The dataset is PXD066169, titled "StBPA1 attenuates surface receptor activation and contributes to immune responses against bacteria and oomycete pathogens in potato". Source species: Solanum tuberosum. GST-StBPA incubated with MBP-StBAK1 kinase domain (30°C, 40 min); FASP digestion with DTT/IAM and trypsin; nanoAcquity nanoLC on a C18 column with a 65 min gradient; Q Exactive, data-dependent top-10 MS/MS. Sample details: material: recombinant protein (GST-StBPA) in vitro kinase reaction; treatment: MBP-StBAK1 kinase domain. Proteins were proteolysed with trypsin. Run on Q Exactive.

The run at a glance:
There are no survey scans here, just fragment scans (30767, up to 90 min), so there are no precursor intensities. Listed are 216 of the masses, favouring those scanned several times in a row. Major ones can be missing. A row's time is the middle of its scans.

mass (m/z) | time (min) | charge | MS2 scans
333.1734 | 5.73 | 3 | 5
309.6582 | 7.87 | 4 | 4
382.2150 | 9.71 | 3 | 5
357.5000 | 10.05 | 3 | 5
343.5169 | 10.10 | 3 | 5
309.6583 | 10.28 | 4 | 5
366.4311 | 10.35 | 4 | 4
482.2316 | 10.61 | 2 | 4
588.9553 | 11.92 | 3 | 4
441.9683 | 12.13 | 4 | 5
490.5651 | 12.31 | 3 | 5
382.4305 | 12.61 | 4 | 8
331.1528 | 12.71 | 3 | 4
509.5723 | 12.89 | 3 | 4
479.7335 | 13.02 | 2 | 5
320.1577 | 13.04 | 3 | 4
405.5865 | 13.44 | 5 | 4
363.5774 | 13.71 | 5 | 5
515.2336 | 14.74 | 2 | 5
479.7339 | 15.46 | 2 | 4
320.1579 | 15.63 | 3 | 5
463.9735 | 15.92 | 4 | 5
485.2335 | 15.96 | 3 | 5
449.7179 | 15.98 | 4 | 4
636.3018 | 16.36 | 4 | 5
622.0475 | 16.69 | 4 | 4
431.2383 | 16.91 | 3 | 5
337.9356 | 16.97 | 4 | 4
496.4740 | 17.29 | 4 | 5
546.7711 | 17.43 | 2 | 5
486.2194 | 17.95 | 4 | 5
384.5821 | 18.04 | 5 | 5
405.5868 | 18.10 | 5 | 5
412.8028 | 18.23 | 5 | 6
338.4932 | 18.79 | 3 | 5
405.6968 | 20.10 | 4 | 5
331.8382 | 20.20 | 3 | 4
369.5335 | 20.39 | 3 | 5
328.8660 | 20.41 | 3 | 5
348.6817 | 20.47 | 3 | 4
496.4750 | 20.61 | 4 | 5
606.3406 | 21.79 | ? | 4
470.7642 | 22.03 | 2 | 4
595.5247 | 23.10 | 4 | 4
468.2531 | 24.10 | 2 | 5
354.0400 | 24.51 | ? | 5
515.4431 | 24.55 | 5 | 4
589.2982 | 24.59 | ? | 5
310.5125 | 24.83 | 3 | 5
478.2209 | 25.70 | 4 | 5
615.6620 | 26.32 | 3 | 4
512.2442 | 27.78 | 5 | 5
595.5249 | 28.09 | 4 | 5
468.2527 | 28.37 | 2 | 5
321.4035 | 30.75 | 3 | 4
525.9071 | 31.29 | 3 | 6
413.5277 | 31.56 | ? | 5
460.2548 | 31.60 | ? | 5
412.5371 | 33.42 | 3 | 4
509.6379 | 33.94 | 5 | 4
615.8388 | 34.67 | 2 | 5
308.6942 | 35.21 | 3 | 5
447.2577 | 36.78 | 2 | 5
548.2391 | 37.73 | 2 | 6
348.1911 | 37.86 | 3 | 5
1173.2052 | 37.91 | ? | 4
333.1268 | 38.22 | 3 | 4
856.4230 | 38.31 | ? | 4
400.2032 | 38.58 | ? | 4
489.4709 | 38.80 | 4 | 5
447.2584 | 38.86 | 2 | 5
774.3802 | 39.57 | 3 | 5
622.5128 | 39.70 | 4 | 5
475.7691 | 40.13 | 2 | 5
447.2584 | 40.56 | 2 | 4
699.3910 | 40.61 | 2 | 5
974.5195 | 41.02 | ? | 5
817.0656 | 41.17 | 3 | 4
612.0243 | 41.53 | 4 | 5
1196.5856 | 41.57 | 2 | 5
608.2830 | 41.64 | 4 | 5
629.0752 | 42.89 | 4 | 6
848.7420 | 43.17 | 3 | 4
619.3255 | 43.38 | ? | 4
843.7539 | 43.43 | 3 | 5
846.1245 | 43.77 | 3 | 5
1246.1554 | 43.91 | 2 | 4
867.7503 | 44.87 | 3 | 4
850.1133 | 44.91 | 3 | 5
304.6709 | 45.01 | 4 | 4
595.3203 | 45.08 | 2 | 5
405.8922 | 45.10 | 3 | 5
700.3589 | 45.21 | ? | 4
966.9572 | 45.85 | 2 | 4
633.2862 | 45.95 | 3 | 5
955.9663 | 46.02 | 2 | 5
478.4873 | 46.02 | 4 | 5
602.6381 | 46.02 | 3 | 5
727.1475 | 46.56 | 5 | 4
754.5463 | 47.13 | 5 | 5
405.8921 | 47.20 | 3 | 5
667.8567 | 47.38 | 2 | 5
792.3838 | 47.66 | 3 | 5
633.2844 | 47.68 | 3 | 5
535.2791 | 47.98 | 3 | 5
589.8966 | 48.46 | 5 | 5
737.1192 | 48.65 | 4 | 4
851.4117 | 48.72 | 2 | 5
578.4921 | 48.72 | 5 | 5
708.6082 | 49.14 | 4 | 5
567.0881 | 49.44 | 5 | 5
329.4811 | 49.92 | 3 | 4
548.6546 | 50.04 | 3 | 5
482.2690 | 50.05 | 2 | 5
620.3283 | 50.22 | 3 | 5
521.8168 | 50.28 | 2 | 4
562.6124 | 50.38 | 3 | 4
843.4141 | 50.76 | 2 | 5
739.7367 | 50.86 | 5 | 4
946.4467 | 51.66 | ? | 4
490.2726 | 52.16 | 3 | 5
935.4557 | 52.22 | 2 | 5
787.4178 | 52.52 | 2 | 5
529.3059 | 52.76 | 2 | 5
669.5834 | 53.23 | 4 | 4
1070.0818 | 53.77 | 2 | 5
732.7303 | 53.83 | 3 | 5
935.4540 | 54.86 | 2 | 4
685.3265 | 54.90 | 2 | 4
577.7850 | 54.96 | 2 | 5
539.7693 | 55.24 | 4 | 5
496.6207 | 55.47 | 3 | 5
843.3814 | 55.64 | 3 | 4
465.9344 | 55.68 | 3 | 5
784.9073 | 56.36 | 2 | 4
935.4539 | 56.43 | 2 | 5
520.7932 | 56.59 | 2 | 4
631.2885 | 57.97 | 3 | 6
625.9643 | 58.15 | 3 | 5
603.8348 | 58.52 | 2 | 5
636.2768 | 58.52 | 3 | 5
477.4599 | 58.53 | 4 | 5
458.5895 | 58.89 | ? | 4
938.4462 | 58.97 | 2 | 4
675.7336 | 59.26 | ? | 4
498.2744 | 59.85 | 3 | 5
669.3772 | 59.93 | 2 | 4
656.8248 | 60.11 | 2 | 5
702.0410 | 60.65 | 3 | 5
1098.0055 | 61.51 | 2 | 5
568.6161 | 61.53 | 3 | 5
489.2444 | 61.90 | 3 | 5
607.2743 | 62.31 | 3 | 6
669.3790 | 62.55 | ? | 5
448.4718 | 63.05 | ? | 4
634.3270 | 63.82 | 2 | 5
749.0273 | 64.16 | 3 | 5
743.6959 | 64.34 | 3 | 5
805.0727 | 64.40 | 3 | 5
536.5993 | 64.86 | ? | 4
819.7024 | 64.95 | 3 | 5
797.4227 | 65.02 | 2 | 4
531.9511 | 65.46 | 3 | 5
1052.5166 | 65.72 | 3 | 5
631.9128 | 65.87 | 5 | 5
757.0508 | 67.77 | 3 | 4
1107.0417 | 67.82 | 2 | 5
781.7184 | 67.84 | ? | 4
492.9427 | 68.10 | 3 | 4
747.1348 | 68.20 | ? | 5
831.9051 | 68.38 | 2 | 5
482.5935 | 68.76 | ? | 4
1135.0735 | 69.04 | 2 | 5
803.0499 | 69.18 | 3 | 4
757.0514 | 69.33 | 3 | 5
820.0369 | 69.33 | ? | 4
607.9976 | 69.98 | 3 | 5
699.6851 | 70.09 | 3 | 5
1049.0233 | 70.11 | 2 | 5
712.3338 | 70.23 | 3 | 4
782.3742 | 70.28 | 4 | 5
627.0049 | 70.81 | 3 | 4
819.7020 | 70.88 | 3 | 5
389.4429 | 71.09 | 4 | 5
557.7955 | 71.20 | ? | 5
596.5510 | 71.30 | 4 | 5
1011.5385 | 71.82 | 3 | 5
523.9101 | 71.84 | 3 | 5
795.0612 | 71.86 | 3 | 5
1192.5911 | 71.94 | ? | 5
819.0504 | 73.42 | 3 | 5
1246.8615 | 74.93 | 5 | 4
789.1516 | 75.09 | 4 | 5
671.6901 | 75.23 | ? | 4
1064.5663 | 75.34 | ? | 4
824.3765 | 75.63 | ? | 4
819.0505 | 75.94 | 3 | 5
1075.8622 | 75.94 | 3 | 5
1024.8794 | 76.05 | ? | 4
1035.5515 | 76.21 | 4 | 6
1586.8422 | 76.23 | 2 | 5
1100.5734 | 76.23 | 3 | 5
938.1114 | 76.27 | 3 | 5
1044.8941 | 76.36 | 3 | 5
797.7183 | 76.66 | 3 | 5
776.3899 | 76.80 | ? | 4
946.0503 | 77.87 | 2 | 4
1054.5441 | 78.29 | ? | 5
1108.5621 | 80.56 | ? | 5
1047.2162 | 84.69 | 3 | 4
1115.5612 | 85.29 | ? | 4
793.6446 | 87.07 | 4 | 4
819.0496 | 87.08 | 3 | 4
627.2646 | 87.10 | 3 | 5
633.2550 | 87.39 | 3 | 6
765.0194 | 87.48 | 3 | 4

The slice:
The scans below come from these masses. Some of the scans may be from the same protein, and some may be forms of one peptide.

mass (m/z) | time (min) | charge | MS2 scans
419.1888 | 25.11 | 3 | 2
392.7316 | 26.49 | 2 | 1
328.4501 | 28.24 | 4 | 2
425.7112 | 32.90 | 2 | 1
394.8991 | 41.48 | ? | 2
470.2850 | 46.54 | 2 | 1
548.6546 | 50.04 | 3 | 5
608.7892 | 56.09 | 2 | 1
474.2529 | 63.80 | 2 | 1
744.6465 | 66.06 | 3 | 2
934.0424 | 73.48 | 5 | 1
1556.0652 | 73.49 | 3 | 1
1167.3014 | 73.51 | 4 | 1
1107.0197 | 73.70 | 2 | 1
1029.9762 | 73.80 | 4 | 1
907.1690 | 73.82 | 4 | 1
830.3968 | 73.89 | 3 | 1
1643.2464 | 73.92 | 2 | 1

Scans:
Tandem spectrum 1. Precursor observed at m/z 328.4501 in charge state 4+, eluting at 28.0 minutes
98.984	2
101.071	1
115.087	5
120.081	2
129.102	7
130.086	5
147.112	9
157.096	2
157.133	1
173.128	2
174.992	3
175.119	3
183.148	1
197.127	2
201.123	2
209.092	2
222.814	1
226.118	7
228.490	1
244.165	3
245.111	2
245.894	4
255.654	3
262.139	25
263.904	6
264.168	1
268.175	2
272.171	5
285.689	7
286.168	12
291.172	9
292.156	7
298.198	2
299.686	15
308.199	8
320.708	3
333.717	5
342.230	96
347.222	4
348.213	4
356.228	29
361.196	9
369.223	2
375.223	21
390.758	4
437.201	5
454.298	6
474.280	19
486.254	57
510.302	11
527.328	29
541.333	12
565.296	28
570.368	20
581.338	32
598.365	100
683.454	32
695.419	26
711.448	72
Top candidate: KRIEAIPQIDK
Confidence: 99%
Peak identities: 598.37 b5 | 711.45 b6 | 486.25 y4-NH3 | 683.45 a6 | 581.34 b5-NH3 | 356.23 b6++ | 527.33 b4 | 262.14 y2 | 375.22 y3 | 570.37 a5 | 299.69 b5++ | 510.30 b4-NH3 | 147.11 y1 | 291.17 b5-NH3++ | 292.16 y5-NH3++ | 226.12 internal-PQ | 129.10 y1-H2O | 130.09 y1-NH3 | 347.22 b6-H2O++ | 255.65 b4-NH3++ | 245.11 y2-NH3 | 268.18 b2-NH3 | 264.17 b4++ | 101.07 imm. Q

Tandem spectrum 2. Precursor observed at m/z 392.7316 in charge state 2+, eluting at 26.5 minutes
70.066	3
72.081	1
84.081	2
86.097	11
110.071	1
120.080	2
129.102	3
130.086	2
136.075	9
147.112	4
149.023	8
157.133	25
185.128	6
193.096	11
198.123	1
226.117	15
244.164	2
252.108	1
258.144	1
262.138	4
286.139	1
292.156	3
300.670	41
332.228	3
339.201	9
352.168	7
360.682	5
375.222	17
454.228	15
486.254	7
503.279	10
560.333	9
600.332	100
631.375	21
Compared with scan 1, this peptide measures about 526.32 Da lighter. The peaks in common include scan 1's y1, y2 and y3. Moved by the same mass: scan 1's b6 to 185.13 (b2 here).
Top candidate: AIPQIDK
Confidence: 99%
Peak identities: 600.33 y5 | 300.67 y5++ | 157.13 a2 | 375.22 y3 | 226.12 internal-PQ | 454.23 internal-PQID | 86.10 imm. L/I | 503.28 y4 | 339.20 internal-IPQ | 486.25 y4-NH3 | 185.13 b2 | 147.11 y1 | 262.14 y2 | 292.16 y5-NH3++ | 129.10 y1-H2O | 70.07 imm. P | 84.08 imm. K-NH3 | 130.09 y1-NH3 | 198.12 internal-PQ-CO

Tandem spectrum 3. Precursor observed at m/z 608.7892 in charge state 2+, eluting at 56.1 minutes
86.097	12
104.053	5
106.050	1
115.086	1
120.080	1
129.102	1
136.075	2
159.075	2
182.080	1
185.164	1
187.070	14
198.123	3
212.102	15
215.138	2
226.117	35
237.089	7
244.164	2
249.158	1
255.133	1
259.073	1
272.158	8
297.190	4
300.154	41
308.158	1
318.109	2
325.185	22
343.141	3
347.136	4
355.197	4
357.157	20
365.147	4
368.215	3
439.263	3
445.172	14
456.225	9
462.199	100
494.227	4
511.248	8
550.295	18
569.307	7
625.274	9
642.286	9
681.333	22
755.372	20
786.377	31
Top candidate: GEIMPNIPQMS
Confidence: 99%
Peak identities: 462.20 y4 | 300.15 b3 | 226.12 internal-PQ | 786.38 y7 | 325.19 internal-PNI | 681.33 internal-PNIPQM | 357.16 internal-PQM | 755.37 b7 | 550.30 internal-PNIPQ | 212.10 internal-PN | 445.17 y4-NH3 | 187.07 b2 | 86.10 imm. L/I | 456.23 internal-IMPN | 642.29 b6 | 272.16 a3 | 237.09 y2 | 104.05 imm. M | 365.15 y3 | 347.14 y3-H2O | 198.12 internal-PQ-CO | 343.14 internal-MPN | 159.08 a2 | 106.05 y1

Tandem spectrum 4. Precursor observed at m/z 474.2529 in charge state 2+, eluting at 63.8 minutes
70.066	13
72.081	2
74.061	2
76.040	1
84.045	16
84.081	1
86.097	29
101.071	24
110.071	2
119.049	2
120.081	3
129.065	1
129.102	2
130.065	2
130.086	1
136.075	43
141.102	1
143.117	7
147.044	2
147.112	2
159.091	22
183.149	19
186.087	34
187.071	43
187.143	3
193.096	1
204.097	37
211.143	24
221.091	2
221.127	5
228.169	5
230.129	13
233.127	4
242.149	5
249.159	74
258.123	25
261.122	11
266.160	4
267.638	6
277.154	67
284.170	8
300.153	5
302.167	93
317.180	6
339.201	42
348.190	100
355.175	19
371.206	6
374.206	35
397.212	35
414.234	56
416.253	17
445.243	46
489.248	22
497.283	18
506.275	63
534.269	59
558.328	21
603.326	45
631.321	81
Top candidate: YIAWPLQG
Confidence: 99%
Peak identities: 348.19 b3 | 631.32 b5 | 249.16 a2 | 277.15 b2 | 506.28 a4 | 534.27 b4 | 414.23 y4 | 603.33 a5 | 136.08 imm. Y | 187.07 y2-NH3 | 339.20 internal-PLQ | 204.10 y2 | 186.09 y2-H2O | 86.10 imm. L/I | 258.12 internal-AW | 211.14 internal-PL | 101.07 imm. Q | 159.09 imm. W | 183.15 internal-PL-CO | 355.18 internal-AWP | 84.05 imm. Q-NH3 | 230.13 internal-AW-CO | 70.07 imm. P | 317.18 y3 | 371.21 internal-IAW | 242.15 internal-LQ | 300.15 y3-NH3 | 76.04 y1

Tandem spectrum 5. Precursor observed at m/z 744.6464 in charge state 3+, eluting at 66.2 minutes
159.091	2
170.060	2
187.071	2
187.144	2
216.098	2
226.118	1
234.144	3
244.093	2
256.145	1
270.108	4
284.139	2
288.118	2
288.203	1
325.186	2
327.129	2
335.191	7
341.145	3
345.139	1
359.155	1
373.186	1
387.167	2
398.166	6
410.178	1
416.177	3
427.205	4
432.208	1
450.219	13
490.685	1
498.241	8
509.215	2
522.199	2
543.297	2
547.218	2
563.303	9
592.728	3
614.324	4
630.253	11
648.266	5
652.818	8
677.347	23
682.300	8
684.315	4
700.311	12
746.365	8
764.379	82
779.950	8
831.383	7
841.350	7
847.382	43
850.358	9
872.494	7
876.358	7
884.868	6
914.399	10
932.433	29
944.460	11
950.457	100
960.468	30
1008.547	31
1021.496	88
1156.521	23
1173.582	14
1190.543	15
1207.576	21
Top candidate: no peptide assigned

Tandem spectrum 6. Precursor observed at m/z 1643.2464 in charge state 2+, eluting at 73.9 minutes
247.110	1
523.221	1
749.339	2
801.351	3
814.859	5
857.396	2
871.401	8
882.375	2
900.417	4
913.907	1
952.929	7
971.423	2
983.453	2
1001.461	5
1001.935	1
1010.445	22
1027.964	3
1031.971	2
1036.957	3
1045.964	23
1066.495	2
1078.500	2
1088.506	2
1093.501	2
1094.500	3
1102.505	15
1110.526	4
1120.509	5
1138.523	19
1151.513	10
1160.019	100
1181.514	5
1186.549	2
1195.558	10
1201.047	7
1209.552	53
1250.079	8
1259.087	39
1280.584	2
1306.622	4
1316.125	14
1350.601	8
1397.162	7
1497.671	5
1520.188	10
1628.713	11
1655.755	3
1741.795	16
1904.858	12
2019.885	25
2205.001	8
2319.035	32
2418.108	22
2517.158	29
Top candidate: TYLNGDHVTHPDFMLYDALDVVLYMDPM
Confidence: 99%
Peak identities: 1160.02 b20++ | 1209.55 b21++ | 1259.09 b22++ | 2319.04 b20 | 2517.16 b22 | 2019.89 b17 | 1045.96 b18++ | 2418.11 b21 | 1010.45 b17++ | 1138.52 b10 | 1741.80 b15 | 1102.51 b19++ | 1904.86 b16 | 1628.71 b14 | 1520.19 b26++ | 1151.51 b20-NH3++ | 871.40 b15++ | 1350.60 b12 | 1250.08 b22-H2O++ | 1397.16 b24++ | 1201.05 b21-NH3++ | 952.93 b16++ | 1497.67 b13 | 1120.51 b10-H2O | 1001.46 b9 | 814.86 b14++ | 1110.53 a10 | 900.42 b8 | 1306.62 b23-H2O++ | 1036.96 b18-H2O++ | 801.35 b7 | 983.45 b9-H2O | 1093.50 b19-H2O++ | 1001.94 b17-NH3++ | 247.11 y2 | 523.22 internal-MLYD

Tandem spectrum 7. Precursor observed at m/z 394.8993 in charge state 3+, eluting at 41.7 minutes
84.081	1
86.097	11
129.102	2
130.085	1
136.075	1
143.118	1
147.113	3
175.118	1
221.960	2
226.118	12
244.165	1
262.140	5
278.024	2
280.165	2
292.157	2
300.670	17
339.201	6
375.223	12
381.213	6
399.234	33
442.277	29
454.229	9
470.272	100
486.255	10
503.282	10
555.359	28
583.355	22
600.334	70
Compared with scan 1, this peptide measures about 128.10 Da lighter. Recurring here: scan 1's y1, y2 and y3. Moved by the same mass: scan 1's b4 to 399.23 (b3 here), b5 to 470.27 (b4 here), b6 to 583.36 (b5 here).
Top candidate: RIEAIPQIDK
Confidence: 99%
Peak identities: 470.27 b4 | 600.33 y5 | 399.23 b3 | 442.28 a4 | 555.36 a5 | 583.36 b5 | 300.67 y5++ | 226.12 internal-PQ | 375.22 y3 | 86.10 imm. L/I | 486.26 y4-NH3 | 503.28 y4 | 454.23 internal-PQID | 339.20 internal-IPQ | 262.14 y2 | 147.11 y1 | 129.10 y1-H2O | 292.16 y5-NH3++ | 130.09 y1-NH3 | 84.08 imm. K-NH3

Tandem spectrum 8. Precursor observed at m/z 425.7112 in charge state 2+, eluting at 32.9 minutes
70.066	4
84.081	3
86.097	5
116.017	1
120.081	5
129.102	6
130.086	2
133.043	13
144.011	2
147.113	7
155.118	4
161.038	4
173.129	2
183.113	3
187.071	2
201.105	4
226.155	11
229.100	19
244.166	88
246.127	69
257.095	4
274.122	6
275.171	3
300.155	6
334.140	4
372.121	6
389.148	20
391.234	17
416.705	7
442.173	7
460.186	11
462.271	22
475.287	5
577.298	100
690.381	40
Top candidate: C(+57.02)LDAFPK
Confidence: 99%
Peak identities: 577.30 y5 | 244.17 y2 | 246.13 a2 | 690.38 y6 | 462.27 y4 | 389.15 b3 | 391.23 y3 | 133.04 a1 | 226.16 y2-H2O | 460.19 b4 | 442.17 b4-H2O | 416.71 precursor-H2O++ | 147.11 y1 | 274.12 b2 | 129.10 y1-H2O | 300.16 internal-LDA | 120.08 imm. F | 86.10 imm. L/I | 334.14 internal-DAF | 70.07 imm. P | 84.08 imm. K-NH3 | 130.09 y1-NH3 | 187.07 internal-DA

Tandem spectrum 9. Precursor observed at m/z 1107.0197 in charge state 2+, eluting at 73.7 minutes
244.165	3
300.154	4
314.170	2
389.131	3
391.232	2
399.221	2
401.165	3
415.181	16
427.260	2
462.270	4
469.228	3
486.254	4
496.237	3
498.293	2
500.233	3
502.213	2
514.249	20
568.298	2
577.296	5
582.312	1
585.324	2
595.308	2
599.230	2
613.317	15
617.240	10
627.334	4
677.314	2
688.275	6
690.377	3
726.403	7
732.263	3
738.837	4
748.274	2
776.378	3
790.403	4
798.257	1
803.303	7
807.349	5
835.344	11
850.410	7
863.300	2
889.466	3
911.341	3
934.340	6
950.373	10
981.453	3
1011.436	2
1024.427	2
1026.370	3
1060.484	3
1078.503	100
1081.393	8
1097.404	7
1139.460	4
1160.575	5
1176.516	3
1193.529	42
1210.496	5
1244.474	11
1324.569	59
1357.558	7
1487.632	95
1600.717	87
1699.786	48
Against scan 8, the neutral mass is about 1362.62 Da heavier. The peaks in common include that scan's y2, y3, y4, y5 and y6.
Top candidate: DALDVVLYMDPMC(+57.02)LDAFPK
Confidence: 99%
Peak identities: 1078.50 y9 | 1487.63 y12 | 1600.72 y13 | 1324.57 y11 | 1699.79 y14 | 1193.53 y10 | 514.25 b5 | 415.18 b4 | 613.32 b6 | 617.24 internal-PMC(+57.02)LD | 726.40 b7 | 850.41 y7 | 688.28 internal-PMC(+57.02)LDA | 577.30 y5 | 486.25 a5 | 462.27 y4 | 300.15 b3 | 690.38 y6 | 889.47 b8 | 244.17 y2 | 1060.48 y9-H2O | 496.24 b5-H2O | 981.45 y8 | 389.13 internal-PMC(+57.02) | 502.21 internal-PMC(+57.02)L | 399.22 internal-ALDV | 391.23 y3 | 585.32 a6 | 595.31 b6-H2O | 314.17 internal-DVV

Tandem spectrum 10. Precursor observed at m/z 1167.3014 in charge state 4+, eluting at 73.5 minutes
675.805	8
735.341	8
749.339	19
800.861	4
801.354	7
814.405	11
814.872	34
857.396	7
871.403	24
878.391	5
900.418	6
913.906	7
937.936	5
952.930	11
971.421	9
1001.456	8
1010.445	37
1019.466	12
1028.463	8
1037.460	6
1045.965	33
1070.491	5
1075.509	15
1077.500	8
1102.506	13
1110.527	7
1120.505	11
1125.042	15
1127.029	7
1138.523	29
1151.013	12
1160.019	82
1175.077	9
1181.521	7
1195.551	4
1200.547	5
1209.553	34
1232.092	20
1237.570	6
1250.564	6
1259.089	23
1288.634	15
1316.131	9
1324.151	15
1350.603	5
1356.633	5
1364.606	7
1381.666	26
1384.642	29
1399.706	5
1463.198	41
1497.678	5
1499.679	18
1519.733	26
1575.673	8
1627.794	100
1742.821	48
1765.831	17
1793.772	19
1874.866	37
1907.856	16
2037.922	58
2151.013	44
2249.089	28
Compared with scan 6, the neutral mass is about 1380.70 Da heavier. Recurring here: scan 6's b15++, b16++, b17++, b18++, b19++, b20++, b21++ and b22++. Moved by the same mass: scan 6's y2 to 1627.79 (y14 here).
Top candidate: TYLNGDHVTHPDFMLYDALDVVLYMDPM(+15.99)CLDAFPKLVCFK
Confidence: 80%
Alternative assignments: TYLNGDHVTHPDFMLYDALDVVLYMDPMCLDAFP(+15.99)KLVCFK (10%)
Peak identities, assuming the first: 1627.79 y14 | 1160.02 b20++ | 1742.82 y15 | 1463.20 y25++ | 1874.87 y32-H2O++ | 1010.45 b17++ | 1209.55 b21++ | 1045.97 b18++ | 1138.52 b10 | 2249.09 y19 | 1381.67 y24++ | 1519.73 y26++ | 871.40 b15++ | 1259.09 b22++ | 1232.09 y21++ | 749.34 b13++ | 1907.86 b33-H2O++ | 1324.15 y23++ | 1288.63 y22++ | 1125.04 y19++ | 1075.51 y18++ | 1102.51 b19++ | 1151.01 b20-H2O++ | 814.41 y14++ | 952.93 b16++ | 1120.51 b10-H2O | 675.81 b12++ | 1001.46 b9 | 735.34 b19+++ | 1110.53 a10 | 801.35 b7 | 900.42 b8 | 1250.56 b22-NH3++ | 1037.46 b18-NH3++ | 1200.55 b21-H2O++ | 1497.68 b13 | 1350.60 b12

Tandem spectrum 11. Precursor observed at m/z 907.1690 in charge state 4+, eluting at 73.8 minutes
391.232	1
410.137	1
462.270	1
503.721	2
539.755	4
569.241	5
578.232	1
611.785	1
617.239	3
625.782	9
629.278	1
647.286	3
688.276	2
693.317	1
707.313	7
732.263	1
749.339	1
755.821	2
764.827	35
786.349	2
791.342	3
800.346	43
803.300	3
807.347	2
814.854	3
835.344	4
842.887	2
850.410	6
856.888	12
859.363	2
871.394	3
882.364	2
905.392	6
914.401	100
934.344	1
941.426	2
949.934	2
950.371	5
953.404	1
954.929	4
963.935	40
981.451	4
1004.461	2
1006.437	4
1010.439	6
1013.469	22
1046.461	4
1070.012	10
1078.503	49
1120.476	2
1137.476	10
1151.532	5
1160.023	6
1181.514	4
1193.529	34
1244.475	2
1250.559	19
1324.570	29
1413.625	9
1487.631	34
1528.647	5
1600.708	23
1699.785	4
Against scan 9, this peptide measures about 1412.62 Da heavier. The peaks in common include that scan's y7, y8, y9, y10, y11, y12, y13 and y14.
Top candidate: GDHVTHPDFMLYDALDVVLYMDPMC(+57.02)LDAFPK
Confidence: 99%
Peak identities: 914.40 b16++ | 1078.50 y9 | 800.35 b14++ | 963.94 b17++ | 764.83 b13++ | 1193.53 y10 | 1487.63 y12 | 1324.57 y11 | 1600.71 y13 | 1013.47 b18++ | 1250.56 b11 | 856.89 b15++ | 1137.48 b10 | 1070.01 b19++ | 625.78 b11++ | 1413.63 b12 | 707.31 b12++ | 850.41 y7 | 905.39 b16-H2O++ | 1151.53 b20++ | 1528.65 b13 | 569.24 b10++ | 1699.79 y14 | 981.45 y8 | 954.93 b17-H2O++ | 539.76 y9++ | 1006.44 b9 | 617.24 internal-PMC(+57.02)LD | 791.34 b14-H2O++ | 647.29 b6 | 1004.46 b18-H2O++ | 755.82 b13-H2O++ | 503.72 b9++ | 859.36 b8 | 688.28 internal-PMC(+57.02)LDA | 462.27 y4 | 629.28 b6-H2O | 410.14 internal-YMD | 391.23 y3

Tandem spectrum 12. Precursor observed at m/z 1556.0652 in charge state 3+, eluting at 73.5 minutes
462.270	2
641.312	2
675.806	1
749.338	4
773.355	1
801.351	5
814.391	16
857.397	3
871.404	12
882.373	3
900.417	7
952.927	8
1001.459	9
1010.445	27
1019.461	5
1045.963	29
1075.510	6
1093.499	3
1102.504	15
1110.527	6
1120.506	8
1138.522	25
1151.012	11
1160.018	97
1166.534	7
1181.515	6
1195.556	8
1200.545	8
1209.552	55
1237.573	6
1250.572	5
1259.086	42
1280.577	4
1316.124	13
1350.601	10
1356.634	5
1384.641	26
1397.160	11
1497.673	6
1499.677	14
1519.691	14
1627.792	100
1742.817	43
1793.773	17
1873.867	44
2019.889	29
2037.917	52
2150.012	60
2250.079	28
Relative to scan 6, this peptide measures about 1380.70 Da heavier. Shared peaks include that scan's b17, b17++, b18++, b19++, b20++, b21++, b22++ and b24++. Moved by the same mass: scan 6's y2 to 1627.79 (y14 here).
Top candidate: TYLNGDHVTHPDFMLYDALDVVLYMDPM(+15.99)CLDAFPKLVCFK
Confidence: 85%
Peak identities: 1627.79 y14 | 1160.02 b20++ | 2150.01 y18 | 1209.55 b21++ | 1873.87 y16 | 1742.82 y15 | 1259.09 b22++ | 2019.89 b17 | 1045.96 b18++ | 1010.45 b17++ | 1138.52 b10 | 1102.50 b19++ | 871.40 b15++ | 1151.01 b20-H2O++ | 1397.16 b24++ | 1350.60 b12 | 1001.46 b9 | 1120.51 b10-H2O | 952.93 b16++ | 1200.55 b21-H2O++ | 900.42 b8 | 1497.67 b13 | 1075.51 y18++ | 1110.53 a10 | 801.35 b7 | 1250.57 b22-NH3++ | 749.34 b13++ | 1093.50 b19-H2O++ | 773.36 a7 | 675.81 b12++

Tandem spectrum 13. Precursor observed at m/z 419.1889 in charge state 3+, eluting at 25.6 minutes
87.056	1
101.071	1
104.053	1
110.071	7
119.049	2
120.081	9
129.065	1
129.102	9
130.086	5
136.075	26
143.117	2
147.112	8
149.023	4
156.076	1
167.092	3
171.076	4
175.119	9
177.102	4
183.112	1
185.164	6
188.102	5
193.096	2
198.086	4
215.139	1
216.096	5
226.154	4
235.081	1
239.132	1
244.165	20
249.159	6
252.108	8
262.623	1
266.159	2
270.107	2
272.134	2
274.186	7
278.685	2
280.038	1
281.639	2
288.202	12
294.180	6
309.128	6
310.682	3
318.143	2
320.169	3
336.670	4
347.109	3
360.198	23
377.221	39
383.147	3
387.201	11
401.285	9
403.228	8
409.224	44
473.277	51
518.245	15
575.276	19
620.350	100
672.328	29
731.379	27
Top candidate: no peptide assigned

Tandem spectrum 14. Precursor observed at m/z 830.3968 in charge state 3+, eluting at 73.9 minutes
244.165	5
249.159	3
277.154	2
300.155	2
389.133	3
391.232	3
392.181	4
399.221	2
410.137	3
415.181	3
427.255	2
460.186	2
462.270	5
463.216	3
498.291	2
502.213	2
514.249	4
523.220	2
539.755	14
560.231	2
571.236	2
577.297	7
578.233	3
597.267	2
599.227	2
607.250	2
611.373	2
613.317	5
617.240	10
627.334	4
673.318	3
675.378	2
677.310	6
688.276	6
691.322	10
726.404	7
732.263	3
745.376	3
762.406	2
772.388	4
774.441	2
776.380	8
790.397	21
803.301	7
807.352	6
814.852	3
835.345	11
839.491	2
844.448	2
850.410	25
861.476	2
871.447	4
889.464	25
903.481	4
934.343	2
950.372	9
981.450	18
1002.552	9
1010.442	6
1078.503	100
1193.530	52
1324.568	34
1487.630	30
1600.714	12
Compared with scan 9, the neutral mass is about 276.14 Da heavier. Recurring here: scan 9's y5, y7, y8, y9, y10, y11, y12 and y13. Shifted by that mass: scan 9's b4 to 691.32 (b6 here), b5 to 790.40 (b7 here), b6 to 889.46 (b8 here), b7 to 1002.55 (b9 here).
Top candidate: LYDALDVVLYMDPMC(+57.02)LDAFPK
Confidence: 99%
Peak identities: 1078.50 y9 | 1193.53 y10 | 1324.57 y11 | 1487.63 y12 | 850.41 y7 | 889.46 b8 | 790.40 b7 | 981.45 y8 | 539.76 y9++ | 1600.71 y13 | 617.24 internal-PMC(+57.02)LD | 691.32 b6 | 1002.55 b9 | 577.30 y5 | 688.28 internal-PMC(+57.02)LDA | 244.17 y2 | 462.27 y4 | 871.45 b8-H2O | 772.39 b7-H2O | 392.18 b3 | 389.13 internal-PMC(+57.02) | 410.14 internal-YMD | 415.18 internal-DALD | 249.16 a2 | 673.32 b6-H2O | 391.23 y3 | 463.22 b4 | 597.27 y10++ | 762.41 a7 | 300.16 internal-DAL | 523.22 internal-LYMD | 277.15 b2 | 502.21 internal-PMC(+57.02)L | 427.26 internal-LDVV | 399.22 internal-ALDV | 460.19 internal-C(+57.02)LDA

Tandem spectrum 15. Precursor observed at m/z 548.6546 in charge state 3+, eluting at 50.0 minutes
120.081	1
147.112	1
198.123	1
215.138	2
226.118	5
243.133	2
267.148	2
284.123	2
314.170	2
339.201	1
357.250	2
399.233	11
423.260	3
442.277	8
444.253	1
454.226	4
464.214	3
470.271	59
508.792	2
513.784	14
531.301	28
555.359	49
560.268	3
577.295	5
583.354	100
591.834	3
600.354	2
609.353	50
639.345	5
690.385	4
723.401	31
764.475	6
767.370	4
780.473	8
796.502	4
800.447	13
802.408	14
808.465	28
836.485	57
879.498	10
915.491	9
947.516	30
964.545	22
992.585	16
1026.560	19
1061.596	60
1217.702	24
Against scan 7, the neutral mass is about 461.27 Da heavier. Shared peaks include scan 7's b3, b4, b5 and y1. Moved by the same mass, divided by the ion's charge: that scan's y2 to 723.40 (y5 here), y3 to 836.49 (y6 here), y4 to 964.55 (y7 here), y5 to 1061.60 (y8 here), y5++ to 531.30 (y8++ here).
Top candidate: RIEAIPQIDK(+57.02)YLK
Confidence: 60%
Alternative assignments: RIEAIPQID(+57.02)KYLK (15%)
Peak identities, assuming the first: 583.35 b5 | 1061.60 y8 | 470.27 b4 | 836.49 y6 | 555.36 a5 | 723.40 y5 | 947.52 y7-NH3 | 531.30 y8++ | 808.47 b7 | 964.55 y7 | 802.41 internal-PQIDK(+57.02)Y | 399.23 b3 | 442.28 a4 | 780.47 a7 | 226.12 internal-PQ | 577.30 internal-IDK(+57.02)Y | 639.35 internal-PQIDK(+57.02) | 454.23 internal-PQID | 464.21 internal-DK(+57.02)Y | 423.26 y3 | 243.13 internal-IE | 314.17 internal-IEA | 215.14 internal-IE-CO | 339.20 internal-IPQ | 198.12 internal-PQ-CO | 147.11 y1

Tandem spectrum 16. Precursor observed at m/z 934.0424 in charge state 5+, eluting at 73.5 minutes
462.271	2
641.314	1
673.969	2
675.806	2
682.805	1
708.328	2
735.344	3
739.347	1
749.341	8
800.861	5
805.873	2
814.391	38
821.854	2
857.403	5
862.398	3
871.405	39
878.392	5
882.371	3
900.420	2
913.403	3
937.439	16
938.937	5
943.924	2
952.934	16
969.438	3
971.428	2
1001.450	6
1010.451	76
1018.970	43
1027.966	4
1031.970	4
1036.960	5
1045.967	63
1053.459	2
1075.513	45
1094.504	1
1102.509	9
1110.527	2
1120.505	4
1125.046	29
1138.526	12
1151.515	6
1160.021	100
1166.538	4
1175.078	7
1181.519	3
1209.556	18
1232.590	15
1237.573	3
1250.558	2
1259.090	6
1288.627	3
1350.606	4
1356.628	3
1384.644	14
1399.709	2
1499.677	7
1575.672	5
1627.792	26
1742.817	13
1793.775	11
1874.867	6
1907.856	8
Same neutral mass as scan 12, in a different charge state and at about the same time. The peaks in common include that scan's b18++, b19++, b20++, b21++, b22++, y14, y15 and y18++.
Top candidate: TYLNGDHVTHPDFMLYDALDVVLYMDPM(+15.99)CLDAFPKLVCFK
Confidence: 75%
Alternative assignments: TYLNGDHVTHPDFMLYDALDVVLYMDPMCLDAFP(+15.99)KLVCFK (10%)
Peak identities, assuming the first: 1160.02 b20++ | 1010.45 b17++ | 1045.97 b18++ | 1075.51 y18++ | 1018.97 y17++ | 871.41 b15++ | 1125.05 y19++ | 1627.79 y14 | 1209.56 b21++ | 937.44 y16++ | 952.93 b16++ | 1742.82 y15 | 1138.53 b10 | 1102.51 b19++ | 1907.86 b33-H2O++ | 749.34 b13++ | 1151.52 b20-NH3++ | 1259.09 b22++ | 1036.96 b18-H2O++ | 1350.61 b12 | 735.34 b19+++ | 1288.63 y22++ | 862.40 b15-H2O++ | 900.42 b8 | 675.81 b12++ | 1110.53 a10 | 673.97 b17+++ | 943.92 b16-H2O++

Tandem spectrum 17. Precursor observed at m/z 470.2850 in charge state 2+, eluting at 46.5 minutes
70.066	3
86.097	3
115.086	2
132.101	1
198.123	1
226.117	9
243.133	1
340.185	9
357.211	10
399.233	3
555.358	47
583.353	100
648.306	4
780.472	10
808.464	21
Compared with scan 7, the neutral mass is about 243.12 Da lighter. Shared peaks include scan 7's b3 and b5. Shifted by that mass: that scan's y3 to 132.10 (y1 here), y5 to 357.21 (y3 here).
Top candidate: RIEAIPQI
Confidence: 60%
Peak identities: 583.35 b5 | 555.36 a5 | 808.46 b7 | 357.21 y3 | 780.47 a7 | 340.19 y3-NH3 | 226.12 internal-PQ | 70.07 imm. P | 86.10 imm. L/I | 399.23 b3 | 198.12 internal-PQ-CO | 132.10 y1 | 243.13 y2-NH3

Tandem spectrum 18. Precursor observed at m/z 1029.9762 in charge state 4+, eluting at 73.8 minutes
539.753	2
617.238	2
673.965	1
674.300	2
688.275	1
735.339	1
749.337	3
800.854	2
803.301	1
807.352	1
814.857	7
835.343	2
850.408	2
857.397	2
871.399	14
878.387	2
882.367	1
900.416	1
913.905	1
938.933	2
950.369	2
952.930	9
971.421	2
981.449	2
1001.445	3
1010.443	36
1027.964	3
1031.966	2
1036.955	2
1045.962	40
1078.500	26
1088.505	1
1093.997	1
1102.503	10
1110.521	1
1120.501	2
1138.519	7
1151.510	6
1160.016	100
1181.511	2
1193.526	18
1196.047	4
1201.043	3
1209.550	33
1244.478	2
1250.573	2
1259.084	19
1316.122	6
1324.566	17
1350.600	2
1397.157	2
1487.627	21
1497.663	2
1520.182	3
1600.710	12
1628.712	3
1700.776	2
Relative to scan 11, this peptide measures about 491.23 Da heavier. The peaks in common include scan 11's y7, y8, y9, y9++, y10, y11, y12 and y13. Shifted by that mass, divided by the ion's charge: scan 11's b6 to 1138.52 (b10 here), b8 to 1350.60 (b12 here), b9 to 1497.66 (b13 here), b9++ to 749.34 (b13++ here), b10 to 1628.71 (b14 here).
Top candidate: TYLNGDHVTHPDFMLYDALDVVLYMDPMC(+57.02)LDAFPK
Confidence: 99%
Peak identities: 1160.02 b20++ | 1045.96 b18++ | 1010.44 b17++ | 1209.55 b21++ | 1078.50 y9 | 1487.63 y12 | 1259.08 b22++ | 1193.53 y10 | 1324.57 y11 | 871.40 b15++ | 1600.71 y13 | 1102.50 b19++ | 952.93 b16++ | 814.86 b14++ | 1138.52 b10 | 1151.51 b20-NH3++ | 1628.71 b14 | 1520.18 b26++ | 1001.45 b17-H2O++ | 1201.04 b21-NH3++ | 749.34 b13++ | 1250.57 b22-NH3++ | 1036.96 b18-H2O++ | 850.41 y7 | 1397.16 b24++ | 1350.60 b12 | 1120.50 b10-H2O | 1497.66 b13 | 800.85 y13++ | 981.45 y8 | 617.24 internal-PMC(+57.02)LD | 539.75 y9++ | 674.30 b17+++ iso1 | 900.42 b8 | 1110.52 a10 | 1094.00 b19-NH3++ | 673.97 b17+++ | 688.28 internal-PMC(+57.02)LDA | 735.34 b19+++

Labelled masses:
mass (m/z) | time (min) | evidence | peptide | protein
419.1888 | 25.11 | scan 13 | unlabelled | -
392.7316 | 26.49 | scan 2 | AIPQIDK | Glutathione S-transferase class-mu 26 kDa isozyme (P08515)
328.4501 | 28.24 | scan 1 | KRIEAIPQIDK | Glutathione S-transferase class-mu 26 kDa isozyme (P08515)
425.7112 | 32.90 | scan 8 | C(+57.02)LDAFPK | Glutathione S-transferase class-mu 26 kDa isozyme (P08515)
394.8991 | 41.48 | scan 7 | RIEAIPQIDK | Glutathione S-transferase class-mu 26 kDa isozyme (P08515)
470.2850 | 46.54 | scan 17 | RIEAIPQI (uncertain) | Glutathione S-transferase class-mu 26 kDa isozyme (P08515), if the peptide is right
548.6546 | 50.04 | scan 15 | RIEAIPQIDK(+57.02)YLK (uncertain) | Glutathione S-transferase class-mu 26 kDa isozyme (P08515), if the peptide is right
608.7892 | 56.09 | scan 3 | GEIMPNIPQMS | -
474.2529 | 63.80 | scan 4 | YIAWPLQG | Glutathione S-transferase class-mu 26 kDa isozyme (P08515)
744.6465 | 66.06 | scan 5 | unlabelled | -
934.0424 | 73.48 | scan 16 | TYLNGDHVTHPDFMLYDALDVVLYMDPM(+15.99)CLDAFPKLVCFK (site uncertain) | Glutathione S-transferase class-mu 26 kDa isozyme (P08515)
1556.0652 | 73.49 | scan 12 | TYLNGDHVTHPDFMLYDALDVVLYMDPM(+15.99)CLDAFPKLVCFK | Glutathione S-transferase class-mu 26 kDa isozyme (P08515)
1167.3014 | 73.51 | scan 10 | TYLNGDHVTHPDFMLYDALDVVLYMDPM(+15.99)CLDAFPKLVCFK (site uncertain) | Glutathione S-transferase class-mu 26 kDa isozyme (P08515)
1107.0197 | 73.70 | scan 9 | DALDVVLYMDPMC(+57.02)LDAFPK | Glutathione S-transferase class-mu 26 kDa isozyme (P08515)
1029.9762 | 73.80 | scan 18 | TYLNGDHVTHPDFMLYDALDVVLYMDPMC(+57.02)LDAFPK | Glutathione S-transferase class-mu 26 kDa isozyme (P08515)
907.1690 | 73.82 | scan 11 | GDHVTHPDFMLYDALDVVLYMDPMC(+57.02)LDAFPK | Glutathione S-transferase class-mu 26 kDa isozyme (P08515)
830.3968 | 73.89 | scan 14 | LYDALDVVLYMDPMC(+57.02)LDAFPK | Glutathione S-transferase class-mu 26 kDa isozyme (P08515)
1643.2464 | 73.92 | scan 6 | TYLNGDHVTHPDFMLYDALDVVLYMDPM | Glutathione S-transferase class-mu 26 kDa isozyme (P08515)

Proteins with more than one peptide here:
- Scans 1, 2, 4, 6, 7, 8, 9, 10, 11, 12, 14, 16 and 18: 11 peptides of Glutathione S-transferase class-mu 26 kDa isozyme (P08515, Schistosoma japonicum). These scans cover residues 141-191 and 198-205 of its 218 residues. Scans 15 and 17 may belong here too.